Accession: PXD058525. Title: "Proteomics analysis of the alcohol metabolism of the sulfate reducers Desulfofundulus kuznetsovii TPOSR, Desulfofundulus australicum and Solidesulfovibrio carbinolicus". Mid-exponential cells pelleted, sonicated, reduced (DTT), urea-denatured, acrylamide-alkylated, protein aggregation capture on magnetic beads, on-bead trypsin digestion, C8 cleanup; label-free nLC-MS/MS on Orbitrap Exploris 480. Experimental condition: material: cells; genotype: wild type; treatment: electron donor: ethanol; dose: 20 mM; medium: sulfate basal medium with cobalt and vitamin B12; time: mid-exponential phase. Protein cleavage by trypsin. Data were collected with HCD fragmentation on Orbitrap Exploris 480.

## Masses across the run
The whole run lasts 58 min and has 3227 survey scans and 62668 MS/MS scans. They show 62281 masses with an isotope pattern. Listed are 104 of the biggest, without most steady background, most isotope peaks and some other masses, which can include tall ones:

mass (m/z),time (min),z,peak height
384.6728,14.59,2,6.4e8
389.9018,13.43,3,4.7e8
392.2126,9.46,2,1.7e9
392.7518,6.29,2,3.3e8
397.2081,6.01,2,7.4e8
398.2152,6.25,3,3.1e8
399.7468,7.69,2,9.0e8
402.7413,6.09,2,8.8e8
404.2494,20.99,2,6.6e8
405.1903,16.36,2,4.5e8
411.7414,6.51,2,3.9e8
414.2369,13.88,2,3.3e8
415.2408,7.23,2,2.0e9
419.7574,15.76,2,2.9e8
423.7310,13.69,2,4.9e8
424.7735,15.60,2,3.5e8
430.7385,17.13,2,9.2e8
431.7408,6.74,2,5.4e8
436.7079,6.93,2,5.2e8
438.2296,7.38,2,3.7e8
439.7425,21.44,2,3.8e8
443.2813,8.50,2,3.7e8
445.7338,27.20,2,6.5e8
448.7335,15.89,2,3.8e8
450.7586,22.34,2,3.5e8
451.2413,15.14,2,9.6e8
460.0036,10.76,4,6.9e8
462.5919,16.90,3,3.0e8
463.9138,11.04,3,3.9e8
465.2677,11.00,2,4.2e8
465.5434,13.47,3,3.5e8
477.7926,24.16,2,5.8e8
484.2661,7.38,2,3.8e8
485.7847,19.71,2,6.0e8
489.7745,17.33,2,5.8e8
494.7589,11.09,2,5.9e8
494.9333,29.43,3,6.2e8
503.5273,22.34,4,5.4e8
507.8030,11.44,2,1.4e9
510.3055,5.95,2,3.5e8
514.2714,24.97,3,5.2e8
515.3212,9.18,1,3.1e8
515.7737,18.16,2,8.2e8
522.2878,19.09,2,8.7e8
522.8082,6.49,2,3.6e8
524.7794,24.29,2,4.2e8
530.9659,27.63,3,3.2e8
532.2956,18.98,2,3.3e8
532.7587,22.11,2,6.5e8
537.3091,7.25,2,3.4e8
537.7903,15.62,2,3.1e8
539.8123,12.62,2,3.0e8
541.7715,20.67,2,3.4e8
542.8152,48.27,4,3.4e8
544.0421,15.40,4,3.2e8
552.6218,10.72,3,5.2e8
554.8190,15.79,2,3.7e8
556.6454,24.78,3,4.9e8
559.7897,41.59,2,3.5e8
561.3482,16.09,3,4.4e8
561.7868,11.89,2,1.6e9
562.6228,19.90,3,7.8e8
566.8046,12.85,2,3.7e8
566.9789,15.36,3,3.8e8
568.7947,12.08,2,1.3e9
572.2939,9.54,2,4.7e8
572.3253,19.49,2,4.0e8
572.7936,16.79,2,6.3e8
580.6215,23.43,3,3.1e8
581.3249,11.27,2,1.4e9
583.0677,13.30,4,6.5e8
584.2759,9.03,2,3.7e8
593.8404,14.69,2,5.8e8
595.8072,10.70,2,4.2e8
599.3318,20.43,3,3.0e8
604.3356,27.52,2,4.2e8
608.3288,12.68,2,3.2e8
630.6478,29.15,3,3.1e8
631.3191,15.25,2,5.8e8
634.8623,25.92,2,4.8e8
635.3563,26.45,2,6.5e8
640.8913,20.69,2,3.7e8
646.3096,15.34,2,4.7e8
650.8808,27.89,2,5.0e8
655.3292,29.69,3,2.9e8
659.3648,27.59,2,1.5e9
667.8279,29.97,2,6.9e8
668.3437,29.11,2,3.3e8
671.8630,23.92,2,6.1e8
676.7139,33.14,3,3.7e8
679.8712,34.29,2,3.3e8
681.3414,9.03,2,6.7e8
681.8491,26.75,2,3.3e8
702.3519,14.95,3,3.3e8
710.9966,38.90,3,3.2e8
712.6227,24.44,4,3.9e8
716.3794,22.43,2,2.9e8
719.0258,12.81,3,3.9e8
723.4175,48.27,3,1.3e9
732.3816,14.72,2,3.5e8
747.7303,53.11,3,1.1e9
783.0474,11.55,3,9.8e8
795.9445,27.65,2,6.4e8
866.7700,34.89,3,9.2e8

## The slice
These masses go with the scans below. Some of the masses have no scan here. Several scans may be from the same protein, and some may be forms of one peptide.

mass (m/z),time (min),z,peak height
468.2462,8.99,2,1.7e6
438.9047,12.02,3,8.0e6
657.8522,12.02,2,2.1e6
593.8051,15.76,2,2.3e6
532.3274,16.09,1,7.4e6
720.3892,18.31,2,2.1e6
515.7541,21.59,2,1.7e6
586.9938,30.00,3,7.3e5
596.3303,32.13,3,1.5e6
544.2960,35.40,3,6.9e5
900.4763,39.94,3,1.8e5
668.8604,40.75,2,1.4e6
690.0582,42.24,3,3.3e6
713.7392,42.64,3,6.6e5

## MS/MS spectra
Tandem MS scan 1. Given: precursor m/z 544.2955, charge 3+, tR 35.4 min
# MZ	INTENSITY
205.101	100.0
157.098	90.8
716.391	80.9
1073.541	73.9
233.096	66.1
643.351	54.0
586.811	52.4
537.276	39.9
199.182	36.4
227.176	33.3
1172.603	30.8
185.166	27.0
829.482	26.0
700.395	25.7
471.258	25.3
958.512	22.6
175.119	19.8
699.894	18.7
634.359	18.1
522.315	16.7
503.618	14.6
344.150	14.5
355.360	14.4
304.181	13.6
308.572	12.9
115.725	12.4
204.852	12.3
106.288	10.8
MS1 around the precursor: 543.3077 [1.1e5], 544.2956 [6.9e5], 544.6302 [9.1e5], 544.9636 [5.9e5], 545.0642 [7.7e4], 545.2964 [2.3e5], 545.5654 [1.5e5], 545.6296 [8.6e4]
Annotation: y1 = 175.119; IL-CO internal = 199.182; a2 = 205.101; IL internal = 227.176; b2 = 233.096; y9^2 = 537.276; y10^2 = 586.811; y11^2 = 643.351; y12^2 = 699.894; y12^2 13C = 700.395; y6 = 716.391; y7 = 829.482; y8 = 958.512; y9 = 1073.541; y10 = 1172.603
Shortlist:
1) TMILVDELGHYALR [secure]

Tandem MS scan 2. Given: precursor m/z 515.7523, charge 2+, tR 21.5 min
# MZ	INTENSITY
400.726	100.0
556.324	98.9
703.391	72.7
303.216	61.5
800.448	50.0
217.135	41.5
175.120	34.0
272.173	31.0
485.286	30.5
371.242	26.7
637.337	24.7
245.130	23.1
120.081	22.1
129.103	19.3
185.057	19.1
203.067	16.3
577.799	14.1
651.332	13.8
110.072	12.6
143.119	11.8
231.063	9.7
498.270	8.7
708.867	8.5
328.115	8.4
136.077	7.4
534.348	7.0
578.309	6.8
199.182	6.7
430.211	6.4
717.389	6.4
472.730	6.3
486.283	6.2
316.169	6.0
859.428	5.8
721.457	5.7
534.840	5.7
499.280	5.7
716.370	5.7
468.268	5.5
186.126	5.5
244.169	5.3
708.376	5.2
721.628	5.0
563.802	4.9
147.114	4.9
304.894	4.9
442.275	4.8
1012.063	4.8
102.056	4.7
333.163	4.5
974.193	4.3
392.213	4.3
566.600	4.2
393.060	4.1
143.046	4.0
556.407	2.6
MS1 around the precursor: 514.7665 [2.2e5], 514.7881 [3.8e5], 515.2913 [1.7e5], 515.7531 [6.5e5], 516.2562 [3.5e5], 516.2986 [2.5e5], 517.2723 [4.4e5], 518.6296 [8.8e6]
Annotation: imm F = 120.081; y1 = 175.120; a2 = 203.067; PF-CO internal = 217.135; b2 = 231.063; PF internal = 245.130; PFA internal = 316.169; b3 = 328.115; y3 = 371.242; y7-NH3^2 = 392.213; y7^2 = 400.726; PFAN internal = 430.211; y4 = 485.286; y5 = 556.324; y6 = 703.391; y7 = 800.448
Shortlist:
1) DDPFANPVR [secure]

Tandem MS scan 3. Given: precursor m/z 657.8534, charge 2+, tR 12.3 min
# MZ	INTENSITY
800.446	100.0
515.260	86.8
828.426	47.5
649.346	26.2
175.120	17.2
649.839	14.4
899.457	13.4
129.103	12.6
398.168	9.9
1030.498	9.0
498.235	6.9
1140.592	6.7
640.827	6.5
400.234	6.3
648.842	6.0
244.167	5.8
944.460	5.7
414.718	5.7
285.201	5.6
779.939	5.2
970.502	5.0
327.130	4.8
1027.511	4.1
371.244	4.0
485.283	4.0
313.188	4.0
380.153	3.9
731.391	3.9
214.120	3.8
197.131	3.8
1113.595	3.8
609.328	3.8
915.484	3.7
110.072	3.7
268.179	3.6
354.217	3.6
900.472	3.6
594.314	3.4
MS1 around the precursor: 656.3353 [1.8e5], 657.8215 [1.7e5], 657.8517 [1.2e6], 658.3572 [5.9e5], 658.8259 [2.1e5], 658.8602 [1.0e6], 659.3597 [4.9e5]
Compared with scan 2, the neutral mass is about 284.20 Da heavier. Recurring here: scan 2's y1, y3, y4 and y7. Shifted by that mass: scan 2's b2 to 515.260 (b4 here).
Annotation: y1 = 175.120; PV internal = 197.131; b2-NH3 = 268.179; b2 = 285.201; y3-NH3 = 354.217; y3 = 371.244; b3 = 400.234; y4 = 485.283; b4-NH3 = 498.235; b4 = 515.260; b5-H2O = 594.314; precursor-H2O^2 = 648.842; precursor-NH3^2 = 649.346; y7 = 800.446; y8 = 915.484; b8 = 944.460; y9 = 1030.498; b10 = 1140.592
Shortlist:
1) KRDDPFANPVR [secure]

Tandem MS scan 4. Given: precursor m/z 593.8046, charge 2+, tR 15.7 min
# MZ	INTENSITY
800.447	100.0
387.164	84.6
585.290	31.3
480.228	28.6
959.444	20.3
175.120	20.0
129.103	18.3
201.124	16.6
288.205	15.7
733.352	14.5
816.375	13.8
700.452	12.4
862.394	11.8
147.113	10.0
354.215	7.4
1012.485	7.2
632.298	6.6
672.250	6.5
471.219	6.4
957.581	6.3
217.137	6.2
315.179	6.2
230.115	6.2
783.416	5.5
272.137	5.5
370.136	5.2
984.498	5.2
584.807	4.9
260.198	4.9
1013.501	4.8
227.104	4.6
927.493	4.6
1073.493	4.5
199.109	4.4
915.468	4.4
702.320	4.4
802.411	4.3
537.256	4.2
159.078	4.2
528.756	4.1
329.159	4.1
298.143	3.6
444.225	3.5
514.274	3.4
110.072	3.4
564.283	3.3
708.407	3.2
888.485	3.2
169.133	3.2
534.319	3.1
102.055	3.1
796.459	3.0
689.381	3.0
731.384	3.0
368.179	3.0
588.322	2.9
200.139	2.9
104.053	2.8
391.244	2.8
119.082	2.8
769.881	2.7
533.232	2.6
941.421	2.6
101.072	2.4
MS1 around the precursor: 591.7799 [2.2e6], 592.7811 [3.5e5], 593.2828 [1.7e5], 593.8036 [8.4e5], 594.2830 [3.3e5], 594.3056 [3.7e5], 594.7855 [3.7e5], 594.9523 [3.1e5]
Relative to scan 3, the neutral mass is about 128.10 Da lighter. The peaks in common include that scan's y1, y7 and y8. Moved by the same mass: that scan's b3 to 272.137 (b2 here), b4 to 387.164 (b3 here), b8 to 816.375 (b7 here), b10 to 1012.485 (b9 here).
Annotation: y1 = 175.120; b2 = 272.137; y3-NH3 = 354.215; b3-NH3 = 370.136; b3 = 387.164; precursor-H2O^2 = 584.807; precursor-NH3^2 = 585.290; b6 = 702.320; y7-NH3 = 783.416; y7 = 800.447; b7 = 816.375; y8 = 915.468; a9 = 984.498; b9 = 1012.485
Shortlist:
1) RDDPFANPVR [secure]

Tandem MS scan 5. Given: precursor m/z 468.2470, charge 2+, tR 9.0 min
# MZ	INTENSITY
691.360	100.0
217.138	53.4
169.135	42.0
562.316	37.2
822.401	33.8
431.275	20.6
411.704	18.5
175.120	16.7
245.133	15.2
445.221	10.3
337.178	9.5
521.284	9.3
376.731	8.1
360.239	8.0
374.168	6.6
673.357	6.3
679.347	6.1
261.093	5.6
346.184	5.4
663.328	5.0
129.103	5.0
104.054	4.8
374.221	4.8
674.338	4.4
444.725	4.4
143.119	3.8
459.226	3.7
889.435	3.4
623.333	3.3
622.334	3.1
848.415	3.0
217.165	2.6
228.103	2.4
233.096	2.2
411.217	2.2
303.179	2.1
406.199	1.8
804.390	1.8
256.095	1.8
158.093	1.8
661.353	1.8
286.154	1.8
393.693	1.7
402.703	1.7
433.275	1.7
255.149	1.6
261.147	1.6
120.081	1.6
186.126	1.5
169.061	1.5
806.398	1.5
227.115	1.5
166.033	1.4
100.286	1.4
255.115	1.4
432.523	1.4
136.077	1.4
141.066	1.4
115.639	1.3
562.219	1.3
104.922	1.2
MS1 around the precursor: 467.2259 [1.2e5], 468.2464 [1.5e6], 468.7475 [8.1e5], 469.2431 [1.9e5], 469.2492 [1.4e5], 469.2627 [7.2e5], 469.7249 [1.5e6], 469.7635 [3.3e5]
Annotation: imm M = 104.054; y1-NH3 = 158.093; y1 = 175.120; GK internal = 186.126; a2 = 217.138; ME-CO internal = 233.096; b2 = 245.133; ME internal = 261.093; y6-H2O^2 = 337.178; y6^2 = 346.184; y3 = 360.239; y7-H2O^2 = 402.703; y7^2 = 411.704; y4 = 431.275; y5 = 562.316; y6-NH3 = 674.338; y6 = 691.360; y7-H2O = 804.390; y7 = 822.401
Shortlist:
1) LMEMAGKR [secure]

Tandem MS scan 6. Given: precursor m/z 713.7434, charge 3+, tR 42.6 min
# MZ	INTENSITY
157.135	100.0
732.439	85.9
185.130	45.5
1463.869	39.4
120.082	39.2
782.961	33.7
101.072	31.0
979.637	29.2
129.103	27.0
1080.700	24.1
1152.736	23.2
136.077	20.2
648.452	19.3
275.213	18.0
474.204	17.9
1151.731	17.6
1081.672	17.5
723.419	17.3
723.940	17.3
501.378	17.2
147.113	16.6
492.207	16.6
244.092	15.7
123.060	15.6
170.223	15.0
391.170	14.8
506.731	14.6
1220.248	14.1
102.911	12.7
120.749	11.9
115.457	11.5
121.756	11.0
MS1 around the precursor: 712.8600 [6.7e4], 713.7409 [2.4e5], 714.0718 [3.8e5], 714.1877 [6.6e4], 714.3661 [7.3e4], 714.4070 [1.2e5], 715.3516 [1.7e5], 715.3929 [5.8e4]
Annotation: imm Q = 101.072; imm F = 120.082; y1-H2O = 129.103; y1 = 147.113; a2 = 157.135; b2 = 185.130; QD internal = 244.092; y2 = 275.213; y4 = 501.378; y5 = 648.452; y13-H2O^2 = 723.419; y13-NH3^2 = 723.940; y13^2 = 732.439; y14^2 = 782.961; y8 = 979.637; y9 = 1080.700; y10 = 1151.731; y10 13C = 1152.736; y13 = 1463.869
Shortlist:
1) AIQDFTPSQATAFIFLLKK [probable]

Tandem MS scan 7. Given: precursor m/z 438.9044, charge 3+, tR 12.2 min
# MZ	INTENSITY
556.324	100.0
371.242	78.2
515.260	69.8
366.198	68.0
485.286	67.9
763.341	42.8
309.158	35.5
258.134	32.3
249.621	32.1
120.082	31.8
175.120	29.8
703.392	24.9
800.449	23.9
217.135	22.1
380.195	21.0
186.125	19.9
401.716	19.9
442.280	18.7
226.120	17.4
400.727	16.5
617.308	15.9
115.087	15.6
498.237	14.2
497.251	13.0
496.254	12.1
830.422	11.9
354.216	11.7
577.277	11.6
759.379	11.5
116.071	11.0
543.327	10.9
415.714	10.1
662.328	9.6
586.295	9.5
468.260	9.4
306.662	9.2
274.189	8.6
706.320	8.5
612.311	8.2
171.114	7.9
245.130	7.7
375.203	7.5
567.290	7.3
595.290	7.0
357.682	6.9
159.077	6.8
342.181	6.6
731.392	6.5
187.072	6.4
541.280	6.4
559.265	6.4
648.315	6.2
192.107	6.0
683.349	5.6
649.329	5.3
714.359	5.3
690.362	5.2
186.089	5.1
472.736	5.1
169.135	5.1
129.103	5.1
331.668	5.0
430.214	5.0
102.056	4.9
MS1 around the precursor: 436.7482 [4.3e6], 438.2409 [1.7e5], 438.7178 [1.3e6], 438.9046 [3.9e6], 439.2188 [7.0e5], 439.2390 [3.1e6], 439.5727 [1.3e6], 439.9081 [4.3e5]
Same neutral mass as scan 3, at another charge and at about the same time. Shared peaks include that scan's b4, y1, y3, y4 and y7.
Annotation: imm F = 120.082; y1 = 175.120; AN internal = 186.089; y3^2 = 186.125; b3-NH3^2 = 192.107; PF-CO internal = 217.135; PF internal = 245.130; b4-NH3^2 = 249.621; b4^2 = 258.134; y2 = 274.189; b5^2 = 306.662; y3-NH3 = 354.216; y3 = 371.242; b6^2 = 380.195; y7^2 = 400.727; b7^2 = 415.714; PFAN internal = 430.214; y4-NH3 = 468.260; b8^2 = 472.736; y4 = 485.286; b4-H2O = 497.251; b4-NH3 = 498.237; b4 = 515.260; y5 = 556.324; b5-NH3 = 595.290; b5 = 612.311; y6 = 703.392; a6 = 731.392; b6 = 759.379; y7 = 800.449; b7 = 830.422
Shortlist:
1) KRDDPFANPVR [secure]

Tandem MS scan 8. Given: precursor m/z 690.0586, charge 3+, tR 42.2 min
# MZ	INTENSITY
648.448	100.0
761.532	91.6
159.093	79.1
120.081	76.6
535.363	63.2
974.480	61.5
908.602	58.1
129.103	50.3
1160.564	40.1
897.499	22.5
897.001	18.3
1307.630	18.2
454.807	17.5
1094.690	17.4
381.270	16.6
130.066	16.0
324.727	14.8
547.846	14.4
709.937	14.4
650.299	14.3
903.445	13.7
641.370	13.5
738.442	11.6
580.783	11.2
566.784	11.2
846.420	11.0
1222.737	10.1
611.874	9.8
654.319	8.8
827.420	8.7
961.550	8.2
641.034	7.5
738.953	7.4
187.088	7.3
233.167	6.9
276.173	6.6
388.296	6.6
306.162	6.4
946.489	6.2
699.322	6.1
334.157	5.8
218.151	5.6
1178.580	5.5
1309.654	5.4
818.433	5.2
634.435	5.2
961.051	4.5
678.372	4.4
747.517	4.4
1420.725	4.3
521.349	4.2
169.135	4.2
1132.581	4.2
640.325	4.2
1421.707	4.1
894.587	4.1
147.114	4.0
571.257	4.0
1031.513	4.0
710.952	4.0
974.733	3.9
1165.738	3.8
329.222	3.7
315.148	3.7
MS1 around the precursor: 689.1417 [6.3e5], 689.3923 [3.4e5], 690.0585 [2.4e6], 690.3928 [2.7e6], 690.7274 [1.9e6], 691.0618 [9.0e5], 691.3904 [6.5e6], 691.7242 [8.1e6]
Compared with scan 6, this peptide measures about 71.05 Da lighter. Shared peaks include that scan's y1 and y5. Shifted by that mass: that scan's y8 to 908.602 (y7 here).
Annotation: imm F = 120.081; y1-H2O = 129.103; y1 = 147.114; y5^2 = 324.727; y6^2 = 381.270; y3 = 388.296; y7^2 = 454.807; y5 = 648.448; y6 = 761.532; y7 = 908.602; b11 = 1160.564; b12 = 1307.630; b13 = 1420.725
Shortlist:
1) IQDFTPSQATAFIFLLKK [uncertain]

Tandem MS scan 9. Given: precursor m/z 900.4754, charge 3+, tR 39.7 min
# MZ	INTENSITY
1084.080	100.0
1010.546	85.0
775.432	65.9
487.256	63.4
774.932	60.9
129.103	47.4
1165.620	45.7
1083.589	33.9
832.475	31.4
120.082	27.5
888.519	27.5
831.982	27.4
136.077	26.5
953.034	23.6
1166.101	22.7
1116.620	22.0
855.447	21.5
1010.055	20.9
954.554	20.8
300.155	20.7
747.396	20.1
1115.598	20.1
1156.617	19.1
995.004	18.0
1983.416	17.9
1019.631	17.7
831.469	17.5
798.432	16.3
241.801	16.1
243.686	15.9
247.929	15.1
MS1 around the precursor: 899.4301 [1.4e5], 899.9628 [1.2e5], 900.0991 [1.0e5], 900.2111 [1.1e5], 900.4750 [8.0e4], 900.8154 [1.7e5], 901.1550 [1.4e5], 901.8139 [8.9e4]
Annotation: imm F = 120.082; imm Y = 136.077; b3 = 300.155; y15^2 = 774.932; y15^2 13C = 775.432; y16^2 = 831.469; y9 = 954.554; y19^2 = 1010.055; y20^2 = 1083.589; y11 = 1156.617
Shortlist:
1) LDAAYFDEILPVPVSDEGGAVRLPR [probable]

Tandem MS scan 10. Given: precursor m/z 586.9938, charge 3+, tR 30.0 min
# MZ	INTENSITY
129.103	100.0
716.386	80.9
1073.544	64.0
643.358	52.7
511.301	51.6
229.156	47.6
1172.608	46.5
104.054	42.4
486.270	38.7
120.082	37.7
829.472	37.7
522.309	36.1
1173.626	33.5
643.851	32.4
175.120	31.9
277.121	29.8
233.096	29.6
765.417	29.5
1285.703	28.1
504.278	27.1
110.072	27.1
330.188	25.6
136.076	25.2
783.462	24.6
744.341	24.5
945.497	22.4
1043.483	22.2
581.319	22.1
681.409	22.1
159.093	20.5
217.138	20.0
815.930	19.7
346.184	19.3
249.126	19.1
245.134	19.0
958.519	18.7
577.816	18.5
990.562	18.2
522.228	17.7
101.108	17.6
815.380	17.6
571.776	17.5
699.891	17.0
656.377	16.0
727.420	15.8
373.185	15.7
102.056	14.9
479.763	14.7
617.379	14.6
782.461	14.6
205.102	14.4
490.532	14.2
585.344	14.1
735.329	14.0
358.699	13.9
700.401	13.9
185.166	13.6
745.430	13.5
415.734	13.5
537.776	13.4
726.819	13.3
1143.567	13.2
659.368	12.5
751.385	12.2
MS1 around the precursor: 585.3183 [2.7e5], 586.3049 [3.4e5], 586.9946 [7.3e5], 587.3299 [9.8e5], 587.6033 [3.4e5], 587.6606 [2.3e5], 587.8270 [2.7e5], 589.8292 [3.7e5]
Against scan 1, this peptide measures about 128.09 Da heavier. Shared peaks include scan 1's y1, y6, y7, y8, y9, y10, y11^2 and y12^2.
Annotation: a1 = 101.108; imm E = 102.056; imm M = 104.054; imm H = 110.072; imm Y = 136.076; y1 = 175.120; TM-CO internal = 205.102; MI-CO internal = 217.138; TM internal = 233.096; MI internal = 245.134; y5^2 = 330.188; TMI internal = 346.184; y6^2 = 358.699; y8^2 = 479.763; y4 = 522.309; precursor-NH3^3 = 581.319; y11^2 = 643.358; y5 = 659.368; y12^2 = 699.891; y6 = 716.386; y13^2 = 765.417; y14^2 = 815.930; y7 = 829.472; y8 = 958.519; y9 = 1073.544; y10 = 1172.608; y11 = 1285.703
Shortlist:
1) KTMILVDELGHYALR [secure]

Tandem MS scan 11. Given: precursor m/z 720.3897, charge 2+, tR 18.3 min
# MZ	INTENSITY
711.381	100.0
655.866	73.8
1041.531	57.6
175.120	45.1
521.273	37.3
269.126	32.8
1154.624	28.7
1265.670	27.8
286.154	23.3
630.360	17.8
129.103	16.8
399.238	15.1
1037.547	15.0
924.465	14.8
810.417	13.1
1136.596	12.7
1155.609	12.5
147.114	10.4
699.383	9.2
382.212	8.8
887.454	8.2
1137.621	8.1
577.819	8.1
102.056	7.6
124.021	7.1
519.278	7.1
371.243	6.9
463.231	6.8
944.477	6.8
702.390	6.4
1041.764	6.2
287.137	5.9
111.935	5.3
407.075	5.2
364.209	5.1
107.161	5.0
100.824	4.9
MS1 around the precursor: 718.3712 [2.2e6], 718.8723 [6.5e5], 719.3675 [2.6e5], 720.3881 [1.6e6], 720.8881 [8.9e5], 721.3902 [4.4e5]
Annotation: a1 = 102.056; y1 = 175.120; b2-NH3 = 269.126; b2 = 286.154; y2-NH3 = 287.137; a3 = 371.243; b3-NH3 = 382.212; b3 = 399.238; b10^2 = 519.278; y10^2 = 521.273; y11^2 = 577.819; y5 = 630.360; y12^2 = 655.866; precursor-H2O^2 = 711.381; b8 = 810.417; y8 = 887.454; b9 = 924.465; y9 = 944.477; b10 = 1037.547; y10 = 1041.531; b11 = 1136.596; y11 = 1154.624; b12 = 1265.670
Shortlist:
1) ERLPGGAENLVER [secure]

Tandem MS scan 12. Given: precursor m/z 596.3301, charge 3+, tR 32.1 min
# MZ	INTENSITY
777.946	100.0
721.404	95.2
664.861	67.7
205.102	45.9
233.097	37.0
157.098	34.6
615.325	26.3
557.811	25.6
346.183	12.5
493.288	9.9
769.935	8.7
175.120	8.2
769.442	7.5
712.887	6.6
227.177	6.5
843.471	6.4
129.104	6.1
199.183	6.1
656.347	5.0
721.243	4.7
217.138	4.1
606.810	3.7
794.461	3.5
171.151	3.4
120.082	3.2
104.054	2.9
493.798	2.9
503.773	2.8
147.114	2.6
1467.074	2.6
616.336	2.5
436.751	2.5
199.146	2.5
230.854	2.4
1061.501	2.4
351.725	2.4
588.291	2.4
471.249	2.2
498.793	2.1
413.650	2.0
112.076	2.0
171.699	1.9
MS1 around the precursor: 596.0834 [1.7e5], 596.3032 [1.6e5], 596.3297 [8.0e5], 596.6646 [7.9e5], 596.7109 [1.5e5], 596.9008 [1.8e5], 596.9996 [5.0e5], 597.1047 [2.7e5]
Compared with scan 1, this peptide measures about 156.10 Da heavier. Recurring here: scan 1's b2 and y1. Shifted by that mass, divided by the ion's charge: scan 1's y9^2 to 615.325 (y10^2 here), y10^2 to 664.861 (y11^2 here), y11^2 to 721.404 (y12^2 here), y12^2 to 777.946 (y13^2 here).
Annotation: imm M = 104.054; y1 = 175.120; IL-CO internal = 199.183; a2 = 205.102; IL internal = 227.177; b2 = 233.097; b3 = 346.183; y7^2 = 436.751; y8^2 = 493.288; y9^2 = 557.811; y10-NH3^2 = 606.810; y10^2 = 615.325; y11-NH3^2 = 656.347; y11^2 = 664.861; y12-NH3^2 = 712.887; y12^2 = 721.404; y13-NH3^2 = 769.442; y13^2 = 777.946; y14^2 = 843.471
Shortlist:
1) TMILVDELGHYALRR [secure]

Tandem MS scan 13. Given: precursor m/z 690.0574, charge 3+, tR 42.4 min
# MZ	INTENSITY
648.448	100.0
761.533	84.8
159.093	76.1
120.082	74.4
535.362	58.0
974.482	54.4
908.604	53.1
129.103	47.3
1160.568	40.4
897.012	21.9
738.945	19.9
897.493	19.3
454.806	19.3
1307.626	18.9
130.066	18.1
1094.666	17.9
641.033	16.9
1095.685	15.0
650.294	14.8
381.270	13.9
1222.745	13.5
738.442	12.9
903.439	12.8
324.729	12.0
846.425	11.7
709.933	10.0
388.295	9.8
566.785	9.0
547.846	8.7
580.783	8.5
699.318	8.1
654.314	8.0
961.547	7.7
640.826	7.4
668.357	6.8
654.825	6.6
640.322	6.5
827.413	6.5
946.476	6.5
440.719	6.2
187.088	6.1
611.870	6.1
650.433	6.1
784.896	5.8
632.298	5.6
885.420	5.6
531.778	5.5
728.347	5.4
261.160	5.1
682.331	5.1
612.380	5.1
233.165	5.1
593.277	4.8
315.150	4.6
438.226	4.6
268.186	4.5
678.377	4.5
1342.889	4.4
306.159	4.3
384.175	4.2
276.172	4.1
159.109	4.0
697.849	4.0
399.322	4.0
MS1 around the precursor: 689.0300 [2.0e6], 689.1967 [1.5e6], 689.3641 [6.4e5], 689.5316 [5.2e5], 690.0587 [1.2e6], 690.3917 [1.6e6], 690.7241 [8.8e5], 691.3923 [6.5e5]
Annotation: imm F = 120.082; y1-H2O = 129.103; y5^2 = 324.729; y6^2 = 381.270; y3 = 388.295; y7^2 = 454.806; y5 = 648.448; y6 = 761.533; y7 = 908.604; b11 = 1160.568; b12 = 1307.626
Shortlist:
1) IQDFTPSQATAFIFLLKK [outside chance]

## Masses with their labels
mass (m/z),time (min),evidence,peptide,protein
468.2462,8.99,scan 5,LMEMAGKR,ImmA/IrrE family metallo-endopeptidase (A0A4P6HIQ0)
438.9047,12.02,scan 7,KRDDPFANPVR,RsbT co-antagonist protein RsbRD N-terminal domain-containing protein (A0A4P6HQQ5)
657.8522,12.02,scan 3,KRDDPFANPVR,RsbT co-antagonist protein RsbRD N-terminal domain-containing protein (A0A4P6HQQ5)
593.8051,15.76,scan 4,RDDPFANPVR,RsbT co-antagonist protein RsbRD N-terminal domain-containing protein (A0A4P6HQQ5)
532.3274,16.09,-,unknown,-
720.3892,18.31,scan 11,ERLPGGAENLVER,ImmA/IrrE family metallo-endopeptidase (A0A4P6HIQ0)
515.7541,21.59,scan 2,DDPFANPVR,RsbT co-antagonist protein RsbRD N-terminal domain-containing protein (A0A4P6HQQ5)
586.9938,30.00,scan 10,KTMILVDELGHYALR,ImmA/IrrE family metallo-endopeptidase (A0A4P6HIQ0)
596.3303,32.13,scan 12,TMILVDELGHYALRR,ImmA/IrrE family metallo-endopeptidase (A0A4P6HIQ0)
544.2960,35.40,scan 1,TMILVDELGHYALR,ImmA/IrrE family metallo-endopeptidase (A0A4P6HIQ0)
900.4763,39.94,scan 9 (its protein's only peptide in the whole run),LDAAYFDEILPVPVSDEGGAVRLPR,tilS (rests on one peptide)
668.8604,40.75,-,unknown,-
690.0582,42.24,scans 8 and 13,IQDFTPSQATAFIFLLKK (uncertain),"RsbT co-antagonist protein RsbRD N-terminal domain-containing protein (A0A4P6HQQ5), if the peptide is right"
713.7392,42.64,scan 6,AIQDFTPSQATAFIFLLKK,RsbT co-antagonist protein RsbRD N-terminal domain-containing protein (A0A4P6HQQ5)

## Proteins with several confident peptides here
- Scans 1, 5, 10, 11 and 12: 5 peptides of ImmA/IrrE family metallo-endopeptidase (C3Y92_06735, A0A4P6HIQ0, Solidesulfovibrio carbinolicus). These scans cover residues 8-15, 52-67 and 73-85 of its 133 residues.
- Scans 2, 3, 4, 6 and 7: 4 peptides of RsbT co-antagonist protein RsbRD N-terminal domain-containing protein (C3Y92_18530, A0A4P6HQQ5, Solidesulfovibrio carbinolicus). These scans cover residues 37-47 and 85-103 of its 180 residues. Scans 8 and 13 may belong here too.